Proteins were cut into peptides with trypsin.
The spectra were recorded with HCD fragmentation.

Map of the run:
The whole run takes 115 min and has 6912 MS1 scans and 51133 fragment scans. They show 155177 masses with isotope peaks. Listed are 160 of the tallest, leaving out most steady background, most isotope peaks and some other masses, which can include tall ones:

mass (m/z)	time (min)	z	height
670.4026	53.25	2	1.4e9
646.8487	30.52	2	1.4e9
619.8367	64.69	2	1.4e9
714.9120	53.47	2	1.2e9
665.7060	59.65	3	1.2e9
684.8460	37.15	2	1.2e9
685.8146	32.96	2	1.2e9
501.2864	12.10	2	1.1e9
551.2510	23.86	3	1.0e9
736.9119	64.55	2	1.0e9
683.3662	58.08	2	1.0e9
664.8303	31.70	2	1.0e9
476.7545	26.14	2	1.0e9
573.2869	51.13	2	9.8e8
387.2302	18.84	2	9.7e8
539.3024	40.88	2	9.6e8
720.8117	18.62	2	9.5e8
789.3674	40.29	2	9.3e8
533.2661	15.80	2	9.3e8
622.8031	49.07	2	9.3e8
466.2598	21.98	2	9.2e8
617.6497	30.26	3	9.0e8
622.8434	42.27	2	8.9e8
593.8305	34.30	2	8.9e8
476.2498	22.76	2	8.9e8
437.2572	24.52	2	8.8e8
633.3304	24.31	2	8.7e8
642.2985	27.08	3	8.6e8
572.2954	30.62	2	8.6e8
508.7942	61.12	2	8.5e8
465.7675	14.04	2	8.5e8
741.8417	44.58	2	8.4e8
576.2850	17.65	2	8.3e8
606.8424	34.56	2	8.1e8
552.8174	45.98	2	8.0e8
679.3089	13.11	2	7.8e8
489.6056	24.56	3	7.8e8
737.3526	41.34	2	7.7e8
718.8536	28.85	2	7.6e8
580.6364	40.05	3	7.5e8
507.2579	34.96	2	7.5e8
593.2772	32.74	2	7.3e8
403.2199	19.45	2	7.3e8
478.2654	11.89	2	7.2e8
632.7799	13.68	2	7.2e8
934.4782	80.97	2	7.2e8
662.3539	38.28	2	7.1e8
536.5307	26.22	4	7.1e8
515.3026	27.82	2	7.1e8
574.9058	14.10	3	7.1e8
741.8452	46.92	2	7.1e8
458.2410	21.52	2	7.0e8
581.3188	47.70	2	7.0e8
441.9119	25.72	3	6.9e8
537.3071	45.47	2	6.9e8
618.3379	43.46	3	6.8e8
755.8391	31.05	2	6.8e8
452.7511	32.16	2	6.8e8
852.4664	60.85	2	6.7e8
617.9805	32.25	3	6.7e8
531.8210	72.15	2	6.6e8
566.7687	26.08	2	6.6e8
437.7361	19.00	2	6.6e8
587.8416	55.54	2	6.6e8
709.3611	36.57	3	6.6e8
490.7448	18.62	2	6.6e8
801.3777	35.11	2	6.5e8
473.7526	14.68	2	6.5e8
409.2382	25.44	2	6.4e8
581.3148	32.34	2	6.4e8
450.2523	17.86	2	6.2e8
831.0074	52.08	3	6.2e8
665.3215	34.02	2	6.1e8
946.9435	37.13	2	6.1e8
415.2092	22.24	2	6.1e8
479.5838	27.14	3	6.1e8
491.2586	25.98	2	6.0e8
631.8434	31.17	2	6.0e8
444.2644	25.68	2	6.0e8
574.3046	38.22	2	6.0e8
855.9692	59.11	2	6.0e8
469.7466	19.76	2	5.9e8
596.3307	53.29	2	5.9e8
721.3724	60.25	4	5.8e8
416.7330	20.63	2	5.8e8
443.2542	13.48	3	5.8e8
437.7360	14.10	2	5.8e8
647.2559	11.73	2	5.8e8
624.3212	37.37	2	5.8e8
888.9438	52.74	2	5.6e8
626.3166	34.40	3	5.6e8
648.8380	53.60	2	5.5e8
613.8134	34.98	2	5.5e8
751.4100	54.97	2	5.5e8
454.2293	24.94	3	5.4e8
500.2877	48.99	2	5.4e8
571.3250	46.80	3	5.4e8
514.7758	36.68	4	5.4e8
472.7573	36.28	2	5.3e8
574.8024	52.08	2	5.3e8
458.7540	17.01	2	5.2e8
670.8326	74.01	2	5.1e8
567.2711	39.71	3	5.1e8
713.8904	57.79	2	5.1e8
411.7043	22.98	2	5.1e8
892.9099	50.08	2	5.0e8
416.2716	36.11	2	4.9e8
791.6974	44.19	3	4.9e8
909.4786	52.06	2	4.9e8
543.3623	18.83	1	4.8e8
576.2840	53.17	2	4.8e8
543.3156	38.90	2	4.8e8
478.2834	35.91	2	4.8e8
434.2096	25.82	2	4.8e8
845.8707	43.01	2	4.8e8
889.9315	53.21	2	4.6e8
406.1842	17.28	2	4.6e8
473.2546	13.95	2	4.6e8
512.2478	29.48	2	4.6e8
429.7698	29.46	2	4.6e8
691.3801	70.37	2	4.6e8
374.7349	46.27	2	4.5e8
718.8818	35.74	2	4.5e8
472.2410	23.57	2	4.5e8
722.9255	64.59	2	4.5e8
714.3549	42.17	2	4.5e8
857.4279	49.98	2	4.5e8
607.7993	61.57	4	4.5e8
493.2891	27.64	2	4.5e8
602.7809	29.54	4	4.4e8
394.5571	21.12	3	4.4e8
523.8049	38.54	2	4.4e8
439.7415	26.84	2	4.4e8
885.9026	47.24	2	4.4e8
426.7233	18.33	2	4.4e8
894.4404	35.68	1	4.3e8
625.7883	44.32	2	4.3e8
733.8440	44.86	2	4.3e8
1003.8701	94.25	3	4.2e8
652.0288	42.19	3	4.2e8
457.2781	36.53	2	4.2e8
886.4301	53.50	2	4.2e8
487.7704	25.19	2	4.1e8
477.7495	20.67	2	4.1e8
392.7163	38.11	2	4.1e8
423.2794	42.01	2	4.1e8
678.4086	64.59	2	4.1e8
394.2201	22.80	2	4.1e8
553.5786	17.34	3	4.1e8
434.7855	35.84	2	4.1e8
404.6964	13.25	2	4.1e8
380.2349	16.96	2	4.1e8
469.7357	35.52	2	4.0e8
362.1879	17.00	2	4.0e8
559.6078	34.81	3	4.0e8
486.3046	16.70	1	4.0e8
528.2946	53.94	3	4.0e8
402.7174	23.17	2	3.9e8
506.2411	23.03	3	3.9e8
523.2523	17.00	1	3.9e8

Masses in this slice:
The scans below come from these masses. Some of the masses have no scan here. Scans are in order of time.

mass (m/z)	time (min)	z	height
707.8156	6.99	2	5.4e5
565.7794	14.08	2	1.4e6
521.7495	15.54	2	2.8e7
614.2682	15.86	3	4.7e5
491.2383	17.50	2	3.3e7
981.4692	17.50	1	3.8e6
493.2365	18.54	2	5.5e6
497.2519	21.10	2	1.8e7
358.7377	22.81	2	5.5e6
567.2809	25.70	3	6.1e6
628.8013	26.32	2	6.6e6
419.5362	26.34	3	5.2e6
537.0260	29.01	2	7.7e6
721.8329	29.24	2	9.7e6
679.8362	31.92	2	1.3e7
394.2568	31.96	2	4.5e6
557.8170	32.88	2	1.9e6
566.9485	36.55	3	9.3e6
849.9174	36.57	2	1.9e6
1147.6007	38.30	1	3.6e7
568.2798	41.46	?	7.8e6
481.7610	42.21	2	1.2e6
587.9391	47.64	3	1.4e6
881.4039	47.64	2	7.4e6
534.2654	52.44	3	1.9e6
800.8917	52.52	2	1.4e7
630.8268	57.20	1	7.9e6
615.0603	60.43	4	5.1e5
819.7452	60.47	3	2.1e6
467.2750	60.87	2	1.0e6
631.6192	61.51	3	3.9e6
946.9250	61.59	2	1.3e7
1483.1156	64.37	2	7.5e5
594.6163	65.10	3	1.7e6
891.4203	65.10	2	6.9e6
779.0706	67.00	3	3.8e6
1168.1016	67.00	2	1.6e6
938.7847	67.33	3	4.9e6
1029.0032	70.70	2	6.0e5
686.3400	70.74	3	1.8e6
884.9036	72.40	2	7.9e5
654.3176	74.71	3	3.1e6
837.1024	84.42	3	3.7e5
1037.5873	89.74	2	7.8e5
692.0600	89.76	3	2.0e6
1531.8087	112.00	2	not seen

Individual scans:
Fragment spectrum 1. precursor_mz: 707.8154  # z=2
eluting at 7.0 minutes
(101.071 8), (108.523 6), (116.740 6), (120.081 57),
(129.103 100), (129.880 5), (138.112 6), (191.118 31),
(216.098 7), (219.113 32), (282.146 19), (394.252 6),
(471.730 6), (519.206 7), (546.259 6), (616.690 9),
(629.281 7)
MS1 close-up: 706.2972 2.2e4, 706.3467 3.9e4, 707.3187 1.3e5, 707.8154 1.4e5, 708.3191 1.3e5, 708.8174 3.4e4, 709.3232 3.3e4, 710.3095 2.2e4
Assignments: 129.103 [y(1)-H2O]
Candidate peptides: {"KNNC[+57.0215]DYPDPYK isolated at M+1": "60%"}

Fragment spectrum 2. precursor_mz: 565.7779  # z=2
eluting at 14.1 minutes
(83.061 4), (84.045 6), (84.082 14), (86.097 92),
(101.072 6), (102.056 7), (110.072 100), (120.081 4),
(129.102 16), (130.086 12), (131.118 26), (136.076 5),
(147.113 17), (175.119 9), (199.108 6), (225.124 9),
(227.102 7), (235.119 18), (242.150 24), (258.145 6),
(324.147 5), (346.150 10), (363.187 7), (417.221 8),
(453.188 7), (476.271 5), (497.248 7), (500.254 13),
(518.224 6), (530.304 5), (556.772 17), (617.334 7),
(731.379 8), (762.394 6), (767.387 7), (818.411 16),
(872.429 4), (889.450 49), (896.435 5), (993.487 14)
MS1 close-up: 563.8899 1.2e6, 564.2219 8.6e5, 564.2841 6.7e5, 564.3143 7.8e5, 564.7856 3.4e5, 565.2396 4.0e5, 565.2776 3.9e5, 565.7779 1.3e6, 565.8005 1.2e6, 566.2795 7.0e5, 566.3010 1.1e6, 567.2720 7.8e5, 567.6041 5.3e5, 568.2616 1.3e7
Assignments: 147.113 [y(1) +K], 363.187 [y(3) +SE], 476.271 [y(4) +L], 767.387 [y(6) +YQ], 896.435 [y(7) +E], 993.487 [y(8) +P], 497.248 [y(8)++], 235.119 [b(2) +HP], 129.102 [y(1)-H2O], 130.086 [y(1)-NH3], 258.145 [y(2)-H2O], 346.150 [b(3)-H2O], 556.772 [precursor-H2O++], 199.108 [internal PE-CO], 227.102 [internal PE], 518.224 [internal PEYQ], 84.045 [imm E-H2O], 84.082 [imm K-NH3], 86.097 [imm L/I], 101.072 [imm Q], 102.056 [imm E], 110.072 [imm H], 136.076 [imm Y]
Candidate peptides: {"HPEYQLSEK": "99%"}
Likely co-fragmented peptide: IQASNSLNAGR/2 at m/z 565.80, with 175.119 [y(1)], 242.150 [b(2)], 417.221 [y(4)], 530.304 [y(5)], 617.334 [y(6)], 731.379 [y(7)], 818.411 [y(8)], 889.450 [y(9)]

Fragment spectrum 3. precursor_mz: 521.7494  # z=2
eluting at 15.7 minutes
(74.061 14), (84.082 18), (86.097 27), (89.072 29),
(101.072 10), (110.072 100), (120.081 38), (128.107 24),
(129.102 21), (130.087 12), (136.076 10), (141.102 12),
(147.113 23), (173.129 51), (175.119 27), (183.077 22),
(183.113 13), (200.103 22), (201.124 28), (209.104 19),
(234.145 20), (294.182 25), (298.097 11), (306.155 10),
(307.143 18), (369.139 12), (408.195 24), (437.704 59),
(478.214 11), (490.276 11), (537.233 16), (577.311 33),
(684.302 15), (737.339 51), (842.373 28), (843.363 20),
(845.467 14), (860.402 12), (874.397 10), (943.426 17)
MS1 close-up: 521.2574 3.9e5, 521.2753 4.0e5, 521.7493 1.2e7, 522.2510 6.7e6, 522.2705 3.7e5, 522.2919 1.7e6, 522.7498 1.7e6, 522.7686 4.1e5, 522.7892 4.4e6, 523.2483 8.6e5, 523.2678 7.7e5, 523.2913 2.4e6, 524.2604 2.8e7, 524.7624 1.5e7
Assignments: 147.113 [y(1) +K], 307.143 [y(2) +C[+57.0215]], 408.195 [y(3) +T], 537.233 [y(4) +E], 684.302 [y(5) +F], 842.373 [y(7) +SA], 943.426 [y(8) +T], 201.124 [b(2) +VT], 129.102 [y(1)-H2O], 130.087 [y(1)-NH3], 737.339 [y(6)-H2O], 183.113 [b(2)-H2O], 173.129 [a(2)], 74.061 [imm T], 84.082 [imm K-NH3], 120.081 [imm F]
Candidate peptides: {"VTSAFETC[+57.0215]K": "99%"}

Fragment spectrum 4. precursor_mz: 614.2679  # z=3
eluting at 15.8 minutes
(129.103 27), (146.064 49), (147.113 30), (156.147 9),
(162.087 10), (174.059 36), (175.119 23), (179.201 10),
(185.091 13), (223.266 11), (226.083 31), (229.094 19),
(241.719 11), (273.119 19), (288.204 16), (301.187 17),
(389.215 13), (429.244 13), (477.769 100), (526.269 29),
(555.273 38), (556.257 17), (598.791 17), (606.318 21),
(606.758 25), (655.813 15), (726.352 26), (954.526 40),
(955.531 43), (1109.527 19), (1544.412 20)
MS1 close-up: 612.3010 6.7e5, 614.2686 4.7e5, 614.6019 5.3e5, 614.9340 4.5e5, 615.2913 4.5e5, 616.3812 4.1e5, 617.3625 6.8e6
Assignments: 147.113 [y(1) +K], 389.215 [y(3) +NQ], 526.269 [y(4) +H], 726.352 [y(6) +AE], 1109.527 [y(10)], 555.273 [y(10)++], 598.791 [y(11)++ +S], 655.813 [y(12)++ +N], 174.059 [b(1) +[+42.0106]-M], 129.103 [y(1)-H2O], 146.064 [a(1)]
Candidate peptides: {"[+42.0106]-MENNNSPTNAAEHNQK": "99%"}

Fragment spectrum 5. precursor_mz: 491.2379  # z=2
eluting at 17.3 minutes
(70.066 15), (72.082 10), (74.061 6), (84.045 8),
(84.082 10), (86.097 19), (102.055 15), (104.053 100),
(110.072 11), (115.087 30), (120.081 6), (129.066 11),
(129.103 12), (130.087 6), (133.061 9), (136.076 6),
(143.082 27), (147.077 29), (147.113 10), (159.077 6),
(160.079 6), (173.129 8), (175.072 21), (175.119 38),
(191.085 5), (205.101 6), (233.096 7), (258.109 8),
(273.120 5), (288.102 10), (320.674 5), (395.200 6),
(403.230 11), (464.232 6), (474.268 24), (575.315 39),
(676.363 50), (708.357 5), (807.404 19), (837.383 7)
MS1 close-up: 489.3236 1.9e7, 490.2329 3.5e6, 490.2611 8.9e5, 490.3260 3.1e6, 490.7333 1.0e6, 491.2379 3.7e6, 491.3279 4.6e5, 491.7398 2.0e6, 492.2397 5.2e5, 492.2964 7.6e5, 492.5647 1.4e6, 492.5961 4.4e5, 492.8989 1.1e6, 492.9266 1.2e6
Assignments: 175.119 [y(1) +R], 403.230 [y(3) +ID], 474.268 [y(4) +A], 575.315 [y(5) +T], 676.363 [y(6) +T], 807.404 [y(7) +M], 175.072 [b(2) +SS], 273.120 [y(2)-NH3], 395.200 [y(7)-H2O++], 288.102 [b(3)-H2O], 147.077 [a(2)], 205.101 [internal MT-CO], 233.096 [internal MT], 74.061 [imm T], 86.097 [imm L/I], 104.053 [imm M]
Candidate peptides: {"SSMTTAIDR": "99%"}

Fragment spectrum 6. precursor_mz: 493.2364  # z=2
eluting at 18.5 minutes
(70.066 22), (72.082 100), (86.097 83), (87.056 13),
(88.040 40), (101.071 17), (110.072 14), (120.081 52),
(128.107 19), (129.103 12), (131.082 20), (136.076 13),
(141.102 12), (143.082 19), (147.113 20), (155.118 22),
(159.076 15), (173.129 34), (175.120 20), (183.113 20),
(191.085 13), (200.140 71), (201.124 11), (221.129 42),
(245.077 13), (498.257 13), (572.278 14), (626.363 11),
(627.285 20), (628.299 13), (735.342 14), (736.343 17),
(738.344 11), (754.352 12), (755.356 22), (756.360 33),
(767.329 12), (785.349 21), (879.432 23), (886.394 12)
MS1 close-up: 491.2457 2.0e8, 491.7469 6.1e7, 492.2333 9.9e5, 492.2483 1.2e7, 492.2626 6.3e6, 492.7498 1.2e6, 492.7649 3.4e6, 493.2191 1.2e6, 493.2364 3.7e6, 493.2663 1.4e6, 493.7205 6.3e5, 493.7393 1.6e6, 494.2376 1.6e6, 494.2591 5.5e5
Relative to scan 3, this peptide measures about 57.03 Da lighter. Recurring here: that scan's b(2) and y(1). Moved by the same mass: scan 3's y(5) to 627.285, y(7) to 785.349, y(8) to 886.394.
Assignments: 147.113 [y(1) +K], 627.285 [y(5)], 785.349 [y(7) +SA], 886.394 [y(8) +T], 201.124 [b(2) +VT], 736.343 [b(7)], 129.103 [y(1)-H2O], 767.329 [y(7)-H2O], 183.113 [b(2)-H2O], 173.129 [a(2)], 72.082 [imm V], 120.081 [imm F]
Candidate peptides: {"VTSAFETCK": "99%"}

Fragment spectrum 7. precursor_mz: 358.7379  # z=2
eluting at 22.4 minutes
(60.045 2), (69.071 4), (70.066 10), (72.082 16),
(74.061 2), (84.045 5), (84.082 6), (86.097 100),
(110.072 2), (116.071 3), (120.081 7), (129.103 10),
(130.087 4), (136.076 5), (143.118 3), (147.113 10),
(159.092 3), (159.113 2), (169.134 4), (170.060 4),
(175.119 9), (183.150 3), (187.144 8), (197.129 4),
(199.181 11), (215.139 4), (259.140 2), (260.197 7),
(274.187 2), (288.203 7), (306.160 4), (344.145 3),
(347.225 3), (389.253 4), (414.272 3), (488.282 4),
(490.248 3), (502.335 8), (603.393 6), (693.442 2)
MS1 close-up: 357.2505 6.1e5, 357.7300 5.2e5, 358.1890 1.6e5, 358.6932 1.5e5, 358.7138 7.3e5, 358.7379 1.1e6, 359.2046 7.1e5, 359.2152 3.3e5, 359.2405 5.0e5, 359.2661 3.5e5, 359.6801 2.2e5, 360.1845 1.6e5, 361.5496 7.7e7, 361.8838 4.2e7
Assignments: none
Candidate peptides: none found

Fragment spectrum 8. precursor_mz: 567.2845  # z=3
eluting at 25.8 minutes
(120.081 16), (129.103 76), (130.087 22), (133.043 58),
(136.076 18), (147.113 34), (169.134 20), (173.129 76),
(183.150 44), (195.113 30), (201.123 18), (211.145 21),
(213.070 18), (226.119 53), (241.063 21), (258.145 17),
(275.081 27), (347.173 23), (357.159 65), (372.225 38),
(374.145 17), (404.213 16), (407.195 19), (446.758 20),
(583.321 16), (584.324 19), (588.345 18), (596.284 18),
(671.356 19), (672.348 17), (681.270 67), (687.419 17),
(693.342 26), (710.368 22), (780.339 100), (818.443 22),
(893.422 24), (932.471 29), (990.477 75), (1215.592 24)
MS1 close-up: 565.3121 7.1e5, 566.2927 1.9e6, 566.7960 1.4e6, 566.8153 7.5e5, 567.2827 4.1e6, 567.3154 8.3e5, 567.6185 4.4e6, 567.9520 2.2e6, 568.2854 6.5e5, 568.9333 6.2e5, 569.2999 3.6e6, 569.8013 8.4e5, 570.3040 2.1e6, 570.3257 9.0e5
Assignments: 147.113 [y(1) +K], 407.195 [y(3) +ME], 681.270 [y(5) +NC[+57.0215]], 780.339 [y(6) +V], 893.422 [y(7) +L], 990.477 [y(8) +P], 1215.592 [y(10) +PQ], 672.348 [y(11)++ +K], 357.159 [b(3) +C[+57.0215]PV], 710.368 [b(6) +KPQ], 404.213 [b(7)++ +P], 129.103 [y(1)-H2O], 130.087 [y(1)-NH3], 258.145 [y(2)-H2O], 693.342 [b(6)-NH3], 347.173 [b(6)-NH3++], 133.043 [a(1)], 183.150 [internal PL-CO], 211.145 [internal PL], 226.119 [internal PQ], 275.081 [internal NC[+57.0215]]
Candidate peptides: {"C[+57.0215]PVKPQPLVNC[+57.0215]MEK": "99%"}

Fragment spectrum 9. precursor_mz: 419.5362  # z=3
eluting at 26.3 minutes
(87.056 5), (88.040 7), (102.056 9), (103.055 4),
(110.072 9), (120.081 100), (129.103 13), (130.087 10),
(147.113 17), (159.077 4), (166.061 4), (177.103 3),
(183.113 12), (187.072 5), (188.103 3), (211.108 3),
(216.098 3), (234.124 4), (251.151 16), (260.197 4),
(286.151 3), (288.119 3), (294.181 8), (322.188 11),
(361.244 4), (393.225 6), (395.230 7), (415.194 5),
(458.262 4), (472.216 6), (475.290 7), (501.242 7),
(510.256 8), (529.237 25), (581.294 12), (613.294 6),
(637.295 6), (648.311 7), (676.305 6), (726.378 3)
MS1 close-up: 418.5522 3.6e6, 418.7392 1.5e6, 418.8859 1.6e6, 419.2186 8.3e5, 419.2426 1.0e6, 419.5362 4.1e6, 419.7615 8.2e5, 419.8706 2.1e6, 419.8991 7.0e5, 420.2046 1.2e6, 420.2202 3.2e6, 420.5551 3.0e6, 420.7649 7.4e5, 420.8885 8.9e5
Assignments: 147.113 [y(1) +K], 294.181 [y(2) +F], 395.230 [y(3) +T], 510.256 [y(4) +D], 581.294 [y(5) +A], 286.151 [b(2) +RE], 415.194 [b(3) +E], 472.216 [b(4) +G], 529.237 [b(5) +G], 676.305 [b(6) +F], 129.103 [y(1)-H2O], 130.087 [y(1)-NH3], 501.242 [a(5)], 648.311 [a(6)], 159.077 [internal EG-CO], 187.072 [internal EG], 288.119 [internal ADT], 88.040 [imm D], 102.056 [imm E], 120.081 [imm F]
Candidate peptides: {"REEGGFADTFK": "99%"}
Likely co-fragmented peptide: LHAAEDFNTLK/3 at m/z 420.22, with 251.151 [b(2)], 260.197 [y(2)], 322.188 [b(3)], 361.244 [y(3)], 393.225 [b(4)], 475.290 [y(4)], 637.295 [b(6)]

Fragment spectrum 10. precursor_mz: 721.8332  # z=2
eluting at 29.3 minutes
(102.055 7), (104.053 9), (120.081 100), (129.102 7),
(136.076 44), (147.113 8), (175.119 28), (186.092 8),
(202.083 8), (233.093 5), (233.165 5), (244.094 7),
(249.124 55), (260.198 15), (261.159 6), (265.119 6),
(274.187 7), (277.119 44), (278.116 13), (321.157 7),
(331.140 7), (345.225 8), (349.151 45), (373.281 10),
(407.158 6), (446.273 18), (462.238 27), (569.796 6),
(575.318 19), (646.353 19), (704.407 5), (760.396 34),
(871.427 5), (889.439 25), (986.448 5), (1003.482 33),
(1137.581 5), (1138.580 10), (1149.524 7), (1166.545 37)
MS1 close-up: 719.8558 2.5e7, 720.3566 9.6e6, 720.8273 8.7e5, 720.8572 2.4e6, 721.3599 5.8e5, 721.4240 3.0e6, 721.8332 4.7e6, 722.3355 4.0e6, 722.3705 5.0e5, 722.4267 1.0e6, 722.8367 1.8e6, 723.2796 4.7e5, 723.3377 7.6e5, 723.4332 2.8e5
Assignments: 175.119 [y(1) +R], 274.187 [y(2) +V], 345.225 [y(3) +A], 446.273 [y(4) +T], 575.318 [y(5) +E], 646.353 [y(6) +A], 760.396 [y(7) +N], 889.439 [y(8) +E], 1003.482 [y(9) +N], 1166.545 [y(10) +Y], 277.119 [b(2) +FE], 871.427 [y(8)-H2O], 986.448 [y(9)-NH3], 1149.524 [y(10)-NH3], 249.124 [a(2)], 244.094 [internal NE], 278.116 [internal YN], 407.158 [internal EYN], 102.055 [imm E], 120.081 [imm F], 136.076 [imm Y]
Candidate peptides: {"FEYNENAETAVR": "99%"}

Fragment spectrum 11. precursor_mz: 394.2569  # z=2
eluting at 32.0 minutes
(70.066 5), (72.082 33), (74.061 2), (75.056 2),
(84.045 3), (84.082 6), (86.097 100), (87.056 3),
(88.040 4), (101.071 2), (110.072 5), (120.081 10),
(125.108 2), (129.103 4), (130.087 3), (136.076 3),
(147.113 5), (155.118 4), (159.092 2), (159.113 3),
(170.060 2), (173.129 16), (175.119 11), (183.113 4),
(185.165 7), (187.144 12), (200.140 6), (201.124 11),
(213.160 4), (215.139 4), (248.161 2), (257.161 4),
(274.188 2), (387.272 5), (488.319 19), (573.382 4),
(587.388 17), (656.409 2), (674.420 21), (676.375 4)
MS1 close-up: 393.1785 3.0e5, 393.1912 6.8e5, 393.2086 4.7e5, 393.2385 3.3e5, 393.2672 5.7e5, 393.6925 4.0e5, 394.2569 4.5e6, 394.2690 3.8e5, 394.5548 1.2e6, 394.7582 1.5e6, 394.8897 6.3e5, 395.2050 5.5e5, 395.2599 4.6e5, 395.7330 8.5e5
Assignments: 175.119 [y(1) +R], 274.188 [y(2) +V], 387.272 [y(3) +L], 488.319 [y(4) +T], 587.388 [y(5) +V], 674.420 [y(6) +S], 201.124 [b(2) +LS], 257.161 [y(2)-NH3], 656.409 [y(6)-H2O], 183.113 [b(2)-H2O], 173.129 [a(2)], 185.165 [internal LV-CO], 187.144 [internal TL-CO], 213.160 [internal LV], 215.139 [internal TL], 72.082 [imm V], 74.061 [imm T], 86.097 [imm L/I]
Candidate peptides: {"LSVTLVR": "95%"}

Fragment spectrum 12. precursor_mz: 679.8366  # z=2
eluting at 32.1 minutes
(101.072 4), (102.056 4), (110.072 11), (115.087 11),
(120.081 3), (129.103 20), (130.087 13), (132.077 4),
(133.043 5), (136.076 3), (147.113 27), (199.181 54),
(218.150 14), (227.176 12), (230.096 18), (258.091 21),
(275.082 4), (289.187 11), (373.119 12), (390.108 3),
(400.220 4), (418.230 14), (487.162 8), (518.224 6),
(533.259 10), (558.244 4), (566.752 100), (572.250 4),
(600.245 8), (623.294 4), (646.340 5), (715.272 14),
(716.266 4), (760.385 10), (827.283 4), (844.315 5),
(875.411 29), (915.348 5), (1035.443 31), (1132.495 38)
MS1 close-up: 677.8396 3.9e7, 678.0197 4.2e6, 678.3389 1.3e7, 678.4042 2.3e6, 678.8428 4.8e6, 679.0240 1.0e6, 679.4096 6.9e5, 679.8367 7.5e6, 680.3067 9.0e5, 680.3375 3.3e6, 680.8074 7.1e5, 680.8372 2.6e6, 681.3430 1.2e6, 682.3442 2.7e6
Assignments: 147.113 [y(1) +K], 218.150 [y(2) +A], 289.187 [y(3) +A], 418.230 [y(4) +E], 533.259 [y(5) +D], 646.340 [y(6) +L], 760.385 [y(7) +N], 875.411 [y(8) +D], 1035.443 [y(9) +C[+57.0215]], 518.224 [y(9)++], 1132.495 [y(10) +P], 566.752 [y(10)++], 623.294 [y(11)++ +L], 227.176 [b(2) +IL], 129.103 [y(1)-H2O], 130.087 [y(1)-NH3], 400.220 [y(4)-H2O], 558.244 [y(10)-NH3++], 199.181 [a(2)], 230.096 [internal PC[+57.0215]-CO], 258.091 [internal PC[+57.0215]], 373.119 [internal PC[+57.0215]D], 390.108 [internal C[+57.0215]DN], 487.162 [internal PC[+57.0215]DN], 600.245 [internal PC[+57.0215]DNL], 715.272 [internal PC[+57.0215]DNLD], 102.056 [imm E], 133.043 [imm C(cam)]
Candidate peptides: {"ILPC[+57.0215]DNLDEAAK": "99%"}

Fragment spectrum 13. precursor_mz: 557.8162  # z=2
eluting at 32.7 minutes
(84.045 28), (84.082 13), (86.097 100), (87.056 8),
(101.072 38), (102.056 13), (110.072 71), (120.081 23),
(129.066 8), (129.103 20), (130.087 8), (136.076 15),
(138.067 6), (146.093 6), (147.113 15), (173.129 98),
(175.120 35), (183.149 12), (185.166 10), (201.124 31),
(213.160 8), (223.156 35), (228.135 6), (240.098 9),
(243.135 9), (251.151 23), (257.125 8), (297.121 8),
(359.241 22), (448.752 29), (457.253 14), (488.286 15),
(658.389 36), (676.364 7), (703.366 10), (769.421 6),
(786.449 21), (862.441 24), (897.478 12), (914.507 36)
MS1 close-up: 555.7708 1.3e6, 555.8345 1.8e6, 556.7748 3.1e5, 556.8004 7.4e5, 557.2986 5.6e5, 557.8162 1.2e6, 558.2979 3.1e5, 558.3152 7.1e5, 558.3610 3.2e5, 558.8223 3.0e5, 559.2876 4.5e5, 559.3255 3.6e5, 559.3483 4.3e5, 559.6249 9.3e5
Assignments: 175.120 [y(1) +R], 359.241 [y(3) +AL], 488.286 [y(4) +E], 658.389 [y(6) +GL], 786.449 [y(7) +Q], 914.507 [y(8) +Q], 201.124 [b(2) +TV], 769.421 [y(7)-NH3], 897.478 [y(8)-NH3], 448.752 [y(8)-H2O++], 173.129 [a(2)], 228.135 [internal VQ], 243.135 [internal LE], 257.125 [internal QQ], 84.045 [imm E-H2O], 86.097 [imm L/I], 101.072 [imm Q], 102.056 [imm E]
Candidate peptides: {"TVQQGLEALR": "99%"}

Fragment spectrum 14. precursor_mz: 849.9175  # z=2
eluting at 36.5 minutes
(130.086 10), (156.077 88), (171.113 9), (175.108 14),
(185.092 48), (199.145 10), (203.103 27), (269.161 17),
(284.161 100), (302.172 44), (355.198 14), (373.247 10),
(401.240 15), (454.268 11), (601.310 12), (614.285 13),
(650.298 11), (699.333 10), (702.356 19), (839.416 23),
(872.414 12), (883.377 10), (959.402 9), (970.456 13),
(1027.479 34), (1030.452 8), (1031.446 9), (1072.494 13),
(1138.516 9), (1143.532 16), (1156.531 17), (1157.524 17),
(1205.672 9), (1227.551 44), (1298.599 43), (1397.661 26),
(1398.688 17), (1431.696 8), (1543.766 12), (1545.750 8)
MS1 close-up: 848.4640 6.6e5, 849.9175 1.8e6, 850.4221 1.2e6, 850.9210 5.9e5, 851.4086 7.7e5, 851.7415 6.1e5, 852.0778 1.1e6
Assignments: 156.077 [y(1) +H], 269.161 [y(2) +I], 601.310 [y(5) +GQF], 702.356 [y(6) +T], 839.416 [y(7) +H], 970.456 [y(8) +M], 1027.479 [y(9) +G], 1156.531 [y(10) +E], 1227.551 [y(11) +A], 614.285 [y(11)++], 1298.599 [y(12) +A], 1397.661 [y(13) +V], 699.333 [y(13)++], 203.103 [b(2) +TT], 302.172 [b(3) +V], 401.240 [b(4) +V], 1543.766 [b(15)], 1138.516 [y(10)-H2O], 185.092 [b(2)-H2O], 284.161 [b(3)-H2O], 454.268 [b(5)-H2O], 175.108 [a(2)], 373.247 [a(4)], 171.113 [internal VA], 199.145 [internal VV]
Candidate peptides: {"TTVVAAEGMHTGQFIH": "99%"}

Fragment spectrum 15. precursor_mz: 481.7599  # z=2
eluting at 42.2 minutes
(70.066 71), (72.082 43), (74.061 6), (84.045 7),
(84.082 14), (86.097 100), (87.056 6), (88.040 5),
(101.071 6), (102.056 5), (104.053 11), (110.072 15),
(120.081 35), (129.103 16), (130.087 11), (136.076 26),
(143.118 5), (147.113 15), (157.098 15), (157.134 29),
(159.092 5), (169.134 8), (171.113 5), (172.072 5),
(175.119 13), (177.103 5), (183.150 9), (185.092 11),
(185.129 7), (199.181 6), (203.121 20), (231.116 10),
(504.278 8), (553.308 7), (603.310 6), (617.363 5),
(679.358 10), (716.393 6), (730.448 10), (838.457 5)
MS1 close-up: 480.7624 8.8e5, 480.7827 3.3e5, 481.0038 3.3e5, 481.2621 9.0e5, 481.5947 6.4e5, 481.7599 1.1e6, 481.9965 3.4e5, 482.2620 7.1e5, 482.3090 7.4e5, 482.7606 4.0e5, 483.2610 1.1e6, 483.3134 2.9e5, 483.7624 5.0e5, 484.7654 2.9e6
Assignments: 147.113 [y(1) +K], 679.358 [y(5)], 185.092 [b(2) +SP], 129.103 [y(1)-H2O], 130.087 [y(1)-NH3], 157.098 [a(2)], 70.066 [imm P], 72.082 [imm V], 84.045 [imm Q-NH3], 84.082 [imm K-NH3], 101.071 [imm Q], 120.081 [imm F], 159.092 [imm W]
Candidate peptides: {"SPVWAQFK": "90%"}

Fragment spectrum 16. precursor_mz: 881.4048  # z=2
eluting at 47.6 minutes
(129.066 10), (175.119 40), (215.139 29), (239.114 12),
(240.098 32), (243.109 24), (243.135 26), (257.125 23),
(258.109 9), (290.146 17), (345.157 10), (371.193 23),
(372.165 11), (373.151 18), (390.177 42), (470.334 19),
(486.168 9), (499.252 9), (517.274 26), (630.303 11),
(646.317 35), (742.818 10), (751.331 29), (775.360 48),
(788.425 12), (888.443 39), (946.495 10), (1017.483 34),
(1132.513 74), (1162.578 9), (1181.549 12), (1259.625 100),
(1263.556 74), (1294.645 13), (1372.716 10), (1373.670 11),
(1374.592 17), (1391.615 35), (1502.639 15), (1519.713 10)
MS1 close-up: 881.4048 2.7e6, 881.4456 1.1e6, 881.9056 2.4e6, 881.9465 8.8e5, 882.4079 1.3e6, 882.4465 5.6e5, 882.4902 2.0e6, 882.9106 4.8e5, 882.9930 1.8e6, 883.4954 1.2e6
Assignments: 175.119 [y(1) +R], 290.146 [y(2) +D], 517.274 [y(4) +NI], 646.317 [y(5) +E], 775.360 [y(6) +E], 888.443 [y(7) +L], 1017.483 [y(8) +E], 1132.513 [y(9) +D], 1263.556 [y(10) +M], 1391.615 [y(11) +Q], 243.135 [b(2) +LE], 371.193 [b(3) +Q], 499.252 [b(4) +Q], 1374.592 [y(11)-NH3], 1502.639 [y(12)-NH3], 751.331 [y(12)-H2O++], 215.139 [a(2)], 240.098 [internal EQ-H2O], 257.125 [internal QQ], 258.109 [internal EQ]
Candidate peptides: {"LEQQMDELEENIDR": "99%"}
Likely co-fragmented peptide: QNFLPSESAGGVELSAR/2 at m/z 881.44, with 243.109 [b(2)], 390.177 [b(3)], 788.425 [y(8)], 946.495 [y(10)], 1162.578 [y(12)], 1259.625 [y(13)], 1372.716 [y(14)]

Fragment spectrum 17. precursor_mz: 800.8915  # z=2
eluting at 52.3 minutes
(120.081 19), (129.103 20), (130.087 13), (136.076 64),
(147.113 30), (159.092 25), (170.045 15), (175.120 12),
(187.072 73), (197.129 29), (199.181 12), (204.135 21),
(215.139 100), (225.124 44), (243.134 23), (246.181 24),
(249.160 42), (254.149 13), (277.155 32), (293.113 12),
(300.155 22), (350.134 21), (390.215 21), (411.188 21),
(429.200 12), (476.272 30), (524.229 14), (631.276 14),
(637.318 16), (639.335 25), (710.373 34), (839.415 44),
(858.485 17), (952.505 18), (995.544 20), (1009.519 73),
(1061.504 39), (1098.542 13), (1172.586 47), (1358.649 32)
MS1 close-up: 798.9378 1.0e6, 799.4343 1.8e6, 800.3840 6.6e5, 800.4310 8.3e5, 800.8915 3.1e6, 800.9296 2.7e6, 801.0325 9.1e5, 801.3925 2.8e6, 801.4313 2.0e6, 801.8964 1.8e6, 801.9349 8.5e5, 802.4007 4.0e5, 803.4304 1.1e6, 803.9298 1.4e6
Assignments: 147.113 [y(1) +K], 246.181 [y(2) +V], 476.272 [y(4) +TE], 639.335 [y(5) +Y], 710.373 [y(6) +A], 839.415 [y(7) +E], 952.505 [y(8) +L], 1009.519 [y(9) +G], 1172.586 [y(10) +Y], 1358.649 [y(12) +GE], 243.134 [b(2) +EL], 300.155 [b(3) +G], 429.200 [b(4) +E], 129.103 [y(1)-H2O], 130.087 [y(1)-NH3], 225.124 [b(2)-H2O], 411.188 [b(4)-H2O], 631.276 [b(6)-H2O], 215.139 [a(2)], 187.072 [internal GE], 293.113 [internal EY], 350.134 [internal GEY], 136.076 [imm Y]
Candidate peptides: {"ELGEYGLEAYTEVK": "99%"}

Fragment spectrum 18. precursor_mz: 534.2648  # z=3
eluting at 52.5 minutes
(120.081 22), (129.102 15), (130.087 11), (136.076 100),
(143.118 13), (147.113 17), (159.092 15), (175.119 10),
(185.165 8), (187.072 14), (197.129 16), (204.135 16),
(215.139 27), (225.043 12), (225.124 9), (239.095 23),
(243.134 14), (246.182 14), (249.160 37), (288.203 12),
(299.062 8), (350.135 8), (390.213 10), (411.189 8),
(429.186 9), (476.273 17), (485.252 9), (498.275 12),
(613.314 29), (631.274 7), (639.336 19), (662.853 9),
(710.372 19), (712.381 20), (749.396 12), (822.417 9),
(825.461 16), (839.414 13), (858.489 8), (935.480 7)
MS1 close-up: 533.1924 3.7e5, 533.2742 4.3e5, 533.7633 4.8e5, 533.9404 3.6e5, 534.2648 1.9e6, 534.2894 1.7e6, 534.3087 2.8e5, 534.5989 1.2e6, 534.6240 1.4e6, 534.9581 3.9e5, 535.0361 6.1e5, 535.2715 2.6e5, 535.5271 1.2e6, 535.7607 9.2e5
The same neutral mass as scan 17, at another charge and at about the same time. The peaks in common include that scan's b(2), y(1), y(2), y(4), y(5), y(6) and y(7).
Assignments: 147.113 [y(1) +K], 246.182 [y(2) +V], 476.273 [y(4) +TE], 639.336 [y(5) +Y], 710.372 [y(6) +A], 839.414 [y(7) +E], 243.134 [b(2) +EL], 129.102 [y(1)-H2O], 130.087 [y(1)-NH3], 935.480 [y(8)-NH3], 225.124 [b(2)-H2O], 411.189 [b(4)-H2O], 631.274 [b(6)-H2O], 215.139 [a(2)], 187.072 [internal GE], 350.135 [internal GEY], 136.076 [imm Y]
Candidate peptides: {"ELGEYGLEAYTEVK": "99%"}

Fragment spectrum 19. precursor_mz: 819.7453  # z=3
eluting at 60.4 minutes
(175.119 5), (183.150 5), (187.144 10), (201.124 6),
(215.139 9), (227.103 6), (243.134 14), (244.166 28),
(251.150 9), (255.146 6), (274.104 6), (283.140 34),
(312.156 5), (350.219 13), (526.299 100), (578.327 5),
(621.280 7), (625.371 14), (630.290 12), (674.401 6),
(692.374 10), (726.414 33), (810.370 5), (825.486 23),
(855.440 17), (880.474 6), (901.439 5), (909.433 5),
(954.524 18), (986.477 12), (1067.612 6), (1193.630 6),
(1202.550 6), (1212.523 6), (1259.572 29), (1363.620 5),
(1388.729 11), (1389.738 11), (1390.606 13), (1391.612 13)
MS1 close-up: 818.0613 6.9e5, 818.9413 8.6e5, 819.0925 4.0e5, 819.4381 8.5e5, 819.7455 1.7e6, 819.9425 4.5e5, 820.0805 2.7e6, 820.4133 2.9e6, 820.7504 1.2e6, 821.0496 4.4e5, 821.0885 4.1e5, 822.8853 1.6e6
Assignments: 244.166 [y(2) +PK], 526.299 [y(5) +PGQ], 625.371 [y(6) +V], 726.414 [y(7) +T], 825.486 [y(8) +V], 954.524 [y(9) +E], 1067.612 [y(10) +L], 350.219 [b(3) +LVH], 578.327 [b(5) +VE], 692.374 [b(6) +N], 855.440 [b(7) +Y], 986.477 [b(8) +M], 1202.550 [b(10) +TD], 1259.572 [b(11) +G], 630.290 [b(11)++], 1390.606 [b(12) +M], 621.280 [b(11)-H2O++], 201.124 [internal VT], 215.139 [internal LE-CO], 243.134 [internal LE], 274.104 [internal TDG], 283.140 [internal PGQ], 1391.612 [b(12) iso1]
Candidate peptides: {"LVHVENYMTDGMLEVTVPGQPK": "99%"}

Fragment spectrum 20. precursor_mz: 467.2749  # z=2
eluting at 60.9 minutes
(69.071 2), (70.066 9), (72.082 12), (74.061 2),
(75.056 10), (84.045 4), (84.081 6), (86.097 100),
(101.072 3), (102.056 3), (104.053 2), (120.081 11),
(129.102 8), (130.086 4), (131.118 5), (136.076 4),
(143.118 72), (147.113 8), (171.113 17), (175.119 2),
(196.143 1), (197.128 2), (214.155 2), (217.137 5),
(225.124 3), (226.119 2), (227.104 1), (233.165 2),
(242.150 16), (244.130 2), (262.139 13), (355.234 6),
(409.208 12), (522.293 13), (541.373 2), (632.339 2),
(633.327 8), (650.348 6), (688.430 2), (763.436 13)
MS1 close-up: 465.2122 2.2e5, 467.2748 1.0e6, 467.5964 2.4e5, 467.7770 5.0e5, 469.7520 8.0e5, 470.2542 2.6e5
Assignments: 147.113 [y(1) +K], 262.139 [y(2) +D], 409.208 [y(3) +F], 522.293 [y(4) +L], 650.348 [y(5) +Q], 763.436 [y(6) +L], 171.113 [b(2) +GI], 129.102 [y(1)-H2O], 130.086 [y(1)-NH3], 244.130 [y(2)-H2O], 632.339 [y(5)-H2O], 633.327 [y(5)-NH3], 143.118 [a(2)], 214.155 [internal LQ-CO], 242.150 [internal LQ], 355.234 [internal ILQ], 84.045 [imm Q-NH3], 84.081 [imm K-NH3], 86.097 [imm L/I], 101.072 [imm Q], 120.081 [imm F]
Candidate peptides: {"GILQLFDK": "99%"}

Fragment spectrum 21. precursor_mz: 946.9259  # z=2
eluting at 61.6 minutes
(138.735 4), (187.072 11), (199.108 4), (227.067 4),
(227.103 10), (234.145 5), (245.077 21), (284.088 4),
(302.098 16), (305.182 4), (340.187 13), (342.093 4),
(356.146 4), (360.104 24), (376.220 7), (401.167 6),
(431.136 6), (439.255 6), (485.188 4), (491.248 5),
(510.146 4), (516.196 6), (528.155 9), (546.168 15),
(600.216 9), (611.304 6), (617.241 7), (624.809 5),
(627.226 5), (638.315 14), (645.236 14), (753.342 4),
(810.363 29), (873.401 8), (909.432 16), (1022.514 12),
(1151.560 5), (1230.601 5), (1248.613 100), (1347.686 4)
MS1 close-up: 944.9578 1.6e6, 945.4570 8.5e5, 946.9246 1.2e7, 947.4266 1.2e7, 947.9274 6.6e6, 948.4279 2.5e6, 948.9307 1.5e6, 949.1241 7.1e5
Assignments: 234.145 [y(2) +SK], 305.182 [y(3) +A], 376.220 [y(4) +A], 491.248 [y(5) +D], 638.315 [y(6) +F], 753.342 [y(7) +D], 810.363 [y(8) +G], 909.432 [y(9) +V], 1022.514 [y(10) +L], 1151.560 [y(11) +E], 1248.613 [y(12) +P], 624.809 [y(12)++], 1347.686 [y(13) +V], 187.072 [b(2) +GE], 302.098 [b(3) +D], 546.168 [b(5) +ED], 645.236 [b(6) +V], 1230.601 [y(12)-H2O], 284.088 [b(3)-H2O], 528.155 [b(5)-H2O], 627.226 [b(6)-H2O], 617.241 [a(6)], 199.108 [internal PE-CO], 227.067 [internal ED-H2O], 227.103 [internal PE], 245.077 [internal ED], 340.187 [internal PEL], 342.093 [internal DED-H2O], 360.104 [internal DED], 439.255 [internal VPEL], 611.304 [internal PELVGD]
Candidate peptides: {"GEDEDVPELVGDFDAASK": "99%"}

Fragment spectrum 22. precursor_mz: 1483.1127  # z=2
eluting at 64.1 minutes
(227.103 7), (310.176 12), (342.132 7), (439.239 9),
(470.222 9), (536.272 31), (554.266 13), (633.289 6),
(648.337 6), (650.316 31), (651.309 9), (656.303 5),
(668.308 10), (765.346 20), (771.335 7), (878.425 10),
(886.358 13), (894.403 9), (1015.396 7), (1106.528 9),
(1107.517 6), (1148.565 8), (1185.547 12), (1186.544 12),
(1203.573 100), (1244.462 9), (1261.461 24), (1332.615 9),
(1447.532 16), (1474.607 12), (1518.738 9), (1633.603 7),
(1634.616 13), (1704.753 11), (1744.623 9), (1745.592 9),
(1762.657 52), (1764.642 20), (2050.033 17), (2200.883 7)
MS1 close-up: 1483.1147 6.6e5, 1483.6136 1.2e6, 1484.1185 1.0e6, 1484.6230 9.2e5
Assignments: 310.176 [y(2) +YK], 536.272 [y(4) +PE], 650.316 [y(5) +N], 765.346 [y(6) +D], 878.425 [y(7) +I], 1106.528 [y(9) +PM], 1203.573 [y(10) +P], 1332.615 [y(11) +E], 1704.753 [y(14) +GEW], 470.222 [b(4)], 656.303 [b(5) +W], 771.335 [b(6) +D], 886.358 [b(7) +D], 1015.396 [b(8) +E], 1261.461 [b(10) +MD], 1447.532 [b(12) +GE], 1633.603 [b(13) +W], 1762.657 [b(14) +E], 2200.883 [b(18)], 633.289 [y(5)-NH3], 1185.547 [y(10)-H2O], 1186.544 [y(10)-NH3], 1744.623 [b(14)-H2O], 1474.607 [precursor-NH3++], 227.103 [internal PE], 342.132 [internal PED], 439.239 [internal PPMI], 554.266 [internal PPMID], 668.308 [internal PPMIDN], 1634.616 [b(13) iso1]
Candidate peptides: {"KPEDWDDEMDGEWEPPMIDNPEYK": "99%"}

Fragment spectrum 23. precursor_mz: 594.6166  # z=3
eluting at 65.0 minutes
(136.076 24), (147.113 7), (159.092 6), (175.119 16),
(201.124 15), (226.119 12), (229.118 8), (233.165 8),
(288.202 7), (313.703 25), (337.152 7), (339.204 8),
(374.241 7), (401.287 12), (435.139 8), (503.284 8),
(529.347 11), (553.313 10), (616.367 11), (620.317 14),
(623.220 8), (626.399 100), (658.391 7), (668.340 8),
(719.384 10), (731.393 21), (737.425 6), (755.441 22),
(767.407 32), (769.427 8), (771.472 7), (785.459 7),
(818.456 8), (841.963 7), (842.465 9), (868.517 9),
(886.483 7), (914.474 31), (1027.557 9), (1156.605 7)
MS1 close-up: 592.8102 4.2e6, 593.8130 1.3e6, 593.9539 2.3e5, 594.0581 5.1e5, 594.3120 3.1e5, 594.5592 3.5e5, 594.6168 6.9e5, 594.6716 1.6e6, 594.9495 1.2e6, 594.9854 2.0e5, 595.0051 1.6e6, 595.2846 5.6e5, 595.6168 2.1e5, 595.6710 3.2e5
Assignments: 147.113 [y(1) +K], 374.241 [y(3) +NI], 503.284 [y(4) +E], 616.367 [y(5) +L], 731.393 [y(6) +D], 623.220 [b(6)]
Candidate peptides: {"TSMGMDISDLDLENIK": "90%"}

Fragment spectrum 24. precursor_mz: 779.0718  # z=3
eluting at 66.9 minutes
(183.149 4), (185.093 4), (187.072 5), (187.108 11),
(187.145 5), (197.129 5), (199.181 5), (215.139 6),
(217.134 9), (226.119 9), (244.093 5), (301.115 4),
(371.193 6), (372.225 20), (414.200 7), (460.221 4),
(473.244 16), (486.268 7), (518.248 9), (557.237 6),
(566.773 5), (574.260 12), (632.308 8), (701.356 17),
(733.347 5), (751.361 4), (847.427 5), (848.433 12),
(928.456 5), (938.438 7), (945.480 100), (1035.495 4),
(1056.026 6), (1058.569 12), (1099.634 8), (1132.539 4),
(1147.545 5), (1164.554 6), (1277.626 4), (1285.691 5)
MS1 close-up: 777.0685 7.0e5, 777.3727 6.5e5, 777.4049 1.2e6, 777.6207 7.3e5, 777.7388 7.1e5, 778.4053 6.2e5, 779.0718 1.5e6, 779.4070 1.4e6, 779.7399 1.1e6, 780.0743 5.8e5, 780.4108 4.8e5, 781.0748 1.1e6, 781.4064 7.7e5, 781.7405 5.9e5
Assignments: 372.225 [y(3) +PQK], 486.268 [y(4) +N], 701.356 [y(6) +SQ], 848.433 [y(7) +F], 945.480 [y(8) +P], 473.244 [y(8)++], 1058.569 [y(9) +L], 1285.691 [y(11) +NI], 187.108 [b(2) +SV], 751.361 [b(7)], 1164.554 [b(11)], 928.456 [y(8)-NH3], 371.193 [b(4)-H2O], 632.308 [b(6)-H2O], 733.347 [b(7)-H2O], 847.427 [b(8)-NH3], 187.072 [internal GE], 187.145 [internal TL-CO], 197.129 [internal TL-H2O], 215.139 [internal TL], 226.119 [internal PQ], 244.093 [internal EN], 301.115 [internal GEN], 414.200 [internal LGEN], 460.221 [internal PFSQ], 574.260 [internal PFSQN]
Candidate peptides: {"SVTTFNTLGENILPFSQNPQK": "99%"}

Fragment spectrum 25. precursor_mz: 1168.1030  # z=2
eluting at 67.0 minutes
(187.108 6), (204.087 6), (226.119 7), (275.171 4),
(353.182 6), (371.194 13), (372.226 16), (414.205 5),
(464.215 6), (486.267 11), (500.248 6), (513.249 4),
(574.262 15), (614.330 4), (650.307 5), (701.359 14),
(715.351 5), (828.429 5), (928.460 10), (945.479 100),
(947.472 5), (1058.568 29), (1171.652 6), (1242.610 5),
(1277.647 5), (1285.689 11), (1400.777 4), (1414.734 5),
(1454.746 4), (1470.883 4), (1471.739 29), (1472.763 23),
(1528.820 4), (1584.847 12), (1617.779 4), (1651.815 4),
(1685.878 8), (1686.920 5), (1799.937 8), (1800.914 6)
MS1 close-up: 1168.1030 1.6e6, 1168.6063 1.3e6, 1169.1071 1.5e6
The same neutral mass as scan 24, at another charge and at about the same time. Shared peaks include that scan's b(2), y(3), y(4), y(6), y(8), y(9) and y(11).
Assignments: 275.171 [y(2) +QK], 372.226 [y(3) +P], 486.267 [y(4) +N], 614.330 [y(5) +Q], 701.359 [y(6) +S], 945.479 [y(8) +PF], 1058.568 [y(9) +L], 1171.652 [y(10) +I], 1285.689 [y(11) +N], 1414.734 [y(12) +E], 1471.739 [y(13) +G], 1584.847 [y(14) +L], 1685.878 [y(15) +T], 1799.937 [y(16) +N], 187.108 [b(2) +SV], 650.307 [b(6)], 1277.647 [b(12)], 928.460 [y(8)-NH3], 1454.746 [y(13)-NH3], 371.194 [b(4)-H2O], 226.119 [internal PQ], 464.215 [internal TTFN], 574.262 [internal PFSQN]
Candidate peptides: {"SVTTFNTLGENILPFSQNPQK": "99%"}

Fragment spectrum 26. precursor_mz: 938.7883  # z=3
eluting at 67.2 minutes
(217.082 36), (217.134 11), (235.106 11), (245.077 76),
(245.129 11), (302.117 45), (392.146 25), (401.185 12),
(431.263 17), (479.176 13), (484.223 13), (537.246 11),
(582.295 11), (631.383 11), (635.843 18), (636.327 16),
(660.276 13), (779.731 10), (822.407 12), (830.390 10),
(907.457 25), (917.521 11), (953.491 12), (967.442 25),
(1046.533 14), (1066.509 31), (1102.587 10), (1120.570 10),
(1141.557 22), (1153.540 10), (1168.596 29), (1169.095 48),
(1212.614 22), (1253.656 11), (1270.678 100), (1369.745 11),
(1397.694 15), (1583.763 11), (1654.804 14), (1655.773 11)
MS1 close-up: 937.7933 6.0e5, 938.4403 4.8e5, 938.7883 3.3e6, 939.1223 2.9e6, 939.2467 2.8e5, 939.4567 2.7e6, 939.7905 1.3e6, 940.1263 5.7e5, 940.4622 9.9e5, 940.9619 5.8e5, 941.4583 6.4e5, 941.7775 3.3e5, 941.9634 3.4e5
Assignments: 431.263 [y(4)], 631.383 [y(6) +TV], 1102.587 [y(11)], 1270.678 [y(13) +PA], 635.843 [y(13)++], 1369.745 [y(14) +V], 953.491 [y(19)++], 1046.533 [y(20)++ +W], 1168.596 [y(22)++ +PF], 245.077 [b(2) +DE], 392.146 [b(3) +F], 479.176 [b(4) +S], 1253.656 [y(13)-NH3], 217.082 [a(2)], 217.134 [internal PF-CO], 235.106 [internal FS], 245.129 [internal PF], 660.276 [internal PFWND], 1169.095 [y(22)++ iso1]
Candidate peptides: {"DEFSPFWNDVAHVPAGQTNATVGNLK": "90%"}

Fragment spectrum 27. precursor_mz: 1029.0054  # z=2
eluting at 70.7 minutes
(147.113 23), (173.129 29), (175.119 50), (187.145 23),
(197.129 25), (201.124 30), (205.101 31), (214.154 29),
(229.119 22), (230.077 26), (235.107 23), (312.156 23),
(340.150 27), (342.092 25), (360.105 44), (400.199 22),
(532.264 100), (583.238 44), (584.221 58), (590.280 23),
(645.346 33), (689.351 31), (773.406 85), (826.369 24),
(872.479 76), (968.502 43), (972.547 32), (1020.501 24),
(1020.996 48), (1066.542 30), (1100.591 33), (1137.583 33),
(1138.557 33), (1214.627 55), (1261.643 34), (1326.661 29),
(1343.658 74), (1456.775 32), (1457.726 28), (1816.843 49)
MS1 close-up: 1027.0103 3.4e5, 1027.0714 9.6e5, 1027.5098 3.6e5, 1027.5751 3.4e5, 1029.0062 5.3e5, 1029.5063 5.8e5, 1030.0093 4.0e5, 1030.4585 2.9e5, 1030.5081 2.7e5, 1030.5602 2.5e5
Assignments: 175.119 [y(1) +R], 532.264 [y(4) +GWN], 645.346 [y(5) +I], 773.406 [y(6) +Q], 872.479 [y(7) +V], 1100.591 [y(9) +EV], 1214.627 [y(10) +N], 1343.658 [y(11) +E], 1456.775 [y(12) +I], 1326.661 [y(11)-NH3], 340.150 [b(3)-NH3], 583.238 [b(5)-H2O], 584.221 [b(5)-NH3], 214.154 [a(2)], 1020.501 [precursor-NH3++], 201.124 [internal LD-CO], 229.119 [internal LD], 342.092 [internal DED-H2O], 360.105 [internal DED], 1020.996 [precursor-NH3++ iso1]
Candidate peptides: {"QLDEDIENEVVQIGWNR": "99%"}

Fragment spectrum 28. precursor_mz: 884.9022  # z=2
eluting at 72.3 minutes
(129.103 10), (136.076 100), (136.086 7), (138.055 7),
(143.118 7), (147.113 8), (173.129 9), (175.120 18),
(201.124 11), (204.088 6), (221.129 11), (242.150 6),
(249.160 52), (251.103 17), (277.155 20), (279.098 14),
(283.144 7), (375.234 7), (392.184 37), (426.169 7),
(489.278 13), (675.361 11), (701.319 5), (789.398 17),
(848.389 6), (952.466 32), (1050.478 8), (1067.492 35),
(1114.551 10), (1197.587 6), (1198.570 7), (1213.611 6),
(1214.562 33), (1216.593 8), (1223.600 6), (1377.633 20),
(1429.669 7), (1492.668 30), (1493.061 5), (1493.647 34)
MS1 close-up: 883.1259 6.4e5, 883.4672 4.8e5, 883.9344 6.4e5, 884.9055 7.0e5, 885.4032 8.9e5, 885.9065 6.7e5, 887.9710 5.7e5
Assignments: 175.120 [y(1) +R], 375.234 [y(3) +SL], 489.278 [y(4) +N], 675.361 [y(5) +W], 789.398 [y(6) +N], 952.466 [y(7) +Y], 1067.492 [y(8) +D], 1214.562 [y(9) +F], 1377.633 [y(10) +Y], 1492.668 [y(11) +D], 277.155 [b(2) +YL], 392.184 [b(3) +D], 1050.478 [y(8)-NH3], 249.160 [a(2)], 173.129 [internal SL-CO], 201.124 [internal SL], 251.103 [internal DY-CO], 279.098 [internal DY], 426.169 [internal DYF], 136.076 [imm Y]
Candidate peptides: {"YLDYFDYNWNSLR": "99%"}

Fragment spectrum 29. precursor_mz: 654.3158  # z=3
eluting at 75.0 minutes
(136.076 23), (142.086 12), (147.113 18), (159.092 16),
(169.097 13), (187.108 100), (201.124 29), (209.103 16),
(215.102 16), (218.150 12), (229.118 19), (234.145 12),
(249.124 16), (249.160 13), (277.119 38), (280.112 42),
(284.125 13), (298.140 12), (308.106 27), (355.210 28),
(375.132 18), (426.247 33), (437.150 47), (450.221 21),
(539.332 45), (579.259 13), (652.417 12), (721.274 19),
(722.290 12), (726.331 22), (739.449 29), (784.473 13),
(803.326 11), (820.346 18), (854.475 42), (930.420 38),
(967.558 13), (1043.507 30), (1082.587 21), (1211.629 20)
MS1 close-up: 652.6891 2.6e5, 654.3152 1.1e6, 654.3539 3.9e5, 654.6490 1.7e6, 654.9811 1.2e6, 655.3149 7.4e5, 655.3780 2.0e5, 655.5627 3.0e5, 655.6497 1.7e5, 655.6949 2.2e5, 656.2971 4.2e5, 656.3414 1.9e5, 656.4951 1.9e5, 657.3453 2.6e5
Assignments: 147.113 [y(1) +K], 218.150 [y(2) +A], 355.210 [y(3) +H], 426.247 [y(4) +A], 539.332 [y(5) +I], 652.417 [y(6) +I], 739.449 [y(7) +S], 854.475 [y(8) +D], 967.558 [y(9) +L], 1082.587 [y(10) +D], 1211.629 [y(11) +E], 215.102 [b(2) +DV], 375.132 [b(3) +C[+57.0215]], 201.124 [y(2)-NH3], 187.108 [a(2)], 209.103 [internal AH], 229.118 [internal EV], 277.119 [internal FE], 280.112 [internal C[+57.0215]F-CO], 308.106 [internal C[+57.0215]F], 437.150 [internal C[+57.0215]FE]
Candidate peptides: {"DVC[+57.0215]FEVEDLDSIIAHAK": "99%"}
Likely co-fragmented peptide: FTGGDENVVIGFFESESK/3 at m/z 654.65, with 234.145 [y(2)], 249.124 [b(2)], 450.221 [y(4)], 579.259 [y(5)], 726.331 [y(6)], 820.346 [b(8)], 930.420 [y(8)], 1043.507 [y(9)]

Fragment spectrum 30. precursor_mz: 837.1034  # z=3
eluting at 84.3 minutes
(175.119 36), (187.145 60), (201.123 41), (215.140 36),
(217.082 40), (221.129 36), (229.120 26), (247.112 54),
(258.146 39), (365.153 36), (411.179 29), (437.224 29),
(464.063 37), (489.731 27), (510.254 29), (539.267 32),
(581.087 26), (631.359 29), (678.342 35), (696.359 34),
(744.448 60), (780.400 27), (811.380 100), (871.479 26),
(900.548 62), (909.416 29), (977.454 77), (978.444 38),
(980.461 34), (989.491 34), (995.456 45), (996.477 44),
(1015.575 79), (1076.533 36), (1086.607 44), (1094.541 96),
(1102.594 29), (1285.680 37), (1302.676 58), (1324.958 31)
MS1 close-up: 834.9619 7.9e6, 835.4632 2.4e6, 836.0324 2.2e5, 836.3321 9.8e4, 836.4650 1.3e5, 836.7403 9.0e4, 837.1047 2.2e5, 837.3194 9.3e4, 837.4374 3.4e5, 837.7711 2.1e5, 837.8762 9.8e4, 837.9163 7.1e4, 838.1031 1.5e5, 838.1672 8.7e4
Assignments: 631.359 [y(5)], 744.448 [y(6) +L], 900.548 [y(8) +GV], 1015.575 [y(9) +D], 1086.607 [y(10) +A], 1302.676 [y(12) +DT], 411.179 [b(3) +LC[+57.0215]H], 510.254 [b(4) +V], 696.359 [b(6) +SV], 811.380 [b(7) +D], 995.456 [b(9) +PS], 1094.541 [b(10) +V], 258.146 [y(2)-H2O], 678.342 [b(6)-H2O], 977.454 [b(9)-H2O], 1076.533 [b(10)-H2O], 201.123 [internal ID-CO], 217.082 [internal DT], 229.120 [internal ID]
Candidate peptides: {"LC[+57.0215]HVSVDPSVIDTADGVLELIEK": "99%"}

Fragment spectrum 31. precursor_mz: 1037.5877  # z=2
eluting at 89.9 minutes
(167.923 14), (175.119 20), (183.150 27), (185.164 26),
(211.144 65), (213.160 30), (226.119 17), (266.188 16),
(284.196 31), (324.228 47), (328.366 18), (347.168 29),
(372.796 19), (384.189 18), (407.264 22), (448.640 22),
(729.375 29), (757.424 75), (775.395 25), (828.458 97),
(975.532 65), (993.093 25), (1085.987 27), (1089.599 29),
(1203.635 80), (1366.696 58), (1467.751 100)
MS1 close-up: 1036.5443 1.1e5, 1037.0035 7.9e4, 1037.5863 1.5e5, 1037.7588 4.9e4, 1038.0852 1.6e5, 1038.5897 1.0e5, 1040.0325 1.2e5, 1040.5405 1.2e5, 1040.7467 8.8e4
Assignments: 175.119 [y(1) +R], 347.168 [y(3) +GD], 757.424 [y(7)], 828.458 [y(8) +A], 975.532 [y(9) +F], 1203.635 [y(11) +DL], 1366.696 [y(12) +Y], 1467.751 [y(13) +T], 213.160 [b(2) +LV], 284.196 [b(3) +A], 266.188 [b(3)-H2O], 185.164 [a(2)], 183.150 [internal PL-CO], 211.144 [internal PL], 324.228 [internal PLL]
Candidate peptides: {"LVAPLLTYDLFAPSIIGDR": "99%"}

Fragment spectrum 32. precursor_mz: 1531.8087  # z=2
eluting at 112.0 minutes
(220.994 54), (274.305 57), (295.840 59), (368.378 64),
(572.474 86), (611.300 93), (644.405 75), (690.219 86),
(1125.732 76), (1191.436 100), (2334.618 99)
Assignments: 611.300 [b(6)]
Candidate peptides: {"MISAHAGDILATELIVALWHNFNDRVR": "60%"}

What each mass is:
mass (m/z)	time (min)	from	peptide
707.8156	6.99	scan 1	KNNC[+57.0215]DYPDPYK isolated at M+1 (uncertain)
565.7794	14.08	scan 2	HPEYQLSEK
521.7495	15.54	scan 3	VTSAFETC[+57.0215]K
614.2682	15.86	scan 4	[+42.0106]-MENNNSPTNAAEHNQK
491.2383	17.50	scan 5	SSMTTAIDR
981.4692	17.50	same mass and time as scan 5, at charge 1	SSMTTAIDR
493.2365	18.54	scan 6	VTSAFETCK
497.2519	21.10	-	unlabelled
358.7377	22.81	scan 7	unlabelled
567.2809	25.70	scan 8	C[+57.0215]PVKPQPLVNC[+57.0215]MEK
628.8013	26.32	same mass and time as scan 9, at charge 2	REEGGFADTFK
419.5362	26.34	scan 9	REEGGFADTFK
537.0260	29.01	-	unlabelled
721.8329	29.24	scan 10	FEYNENAETAVR
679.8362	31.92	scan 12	ILPC[+57.0215]DNLDEAAK
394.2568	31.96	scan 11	LSVTLVR
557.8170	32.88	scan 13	TVQQGLEALR
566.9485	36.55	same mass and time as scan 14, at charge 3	TTVVAAEGMHTGQFIH
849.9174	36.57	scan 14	TTVVAAEGMHTGQFIH
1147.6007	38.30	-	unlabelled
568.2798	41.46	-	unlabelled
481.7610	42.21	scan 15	SPVWAQFK
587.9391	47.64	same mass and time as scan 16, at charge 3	LEQQMDELEENIDR
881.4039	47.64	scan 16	LEQQMDELEENIDR
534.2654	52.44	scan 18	ELGEYGLEAYTEVK
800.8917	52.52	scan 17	ELGEYGLEAYTEVK
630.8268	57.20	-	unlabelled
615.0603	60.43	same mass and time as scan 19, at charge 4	LVHVENYMTDGMLEVTVPGQPK
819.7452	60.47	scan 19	LVHVENYMTDGMLEVTVPGQPK
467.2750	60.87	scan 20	GILQLFDK
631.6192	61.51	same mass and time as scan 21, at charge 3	GEDEDVPELVGDFDAASK
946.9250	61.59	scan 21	GEDEDVPELVGDFDAASK
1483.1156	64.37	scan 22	KPEDWDDEMDGEWEPPMIDNPEYK
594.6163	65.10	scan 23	TSMGMDISDLDLENIK
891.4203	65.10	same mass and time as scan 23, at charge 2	TSMGMDISDLDLENIK
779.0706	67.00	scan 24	SVTTFNTLGENILPFSQNPQK
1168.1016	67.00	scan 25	SVTTFNTLGENILPFSQNPQK
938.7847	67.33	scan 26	DEFSPFWNDVAHVPAGQTNATVGNLK
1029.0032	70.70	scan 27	QLDEDIENEVVQIGWNR
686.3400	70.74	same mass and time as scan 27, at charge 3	QLDEDIENEVVQIGWNR
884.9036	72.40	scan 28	YLDYFDYNWNSLR
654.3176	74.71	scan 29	DVC[+57.0215]FEVEDLDSIIAHAK
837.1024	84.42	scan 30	LC[+57.0215]HVSVDPSVIDTADGVLELIEK
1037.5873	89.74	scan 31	LVAPLLTYDLFAPSIIGDR
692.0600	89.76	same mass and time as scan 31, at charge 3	LVAPLLTYDLFAPSIIGDR
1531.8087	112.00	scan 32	MISAHAGDILATELIVALWHNFNDRVR (uncertain)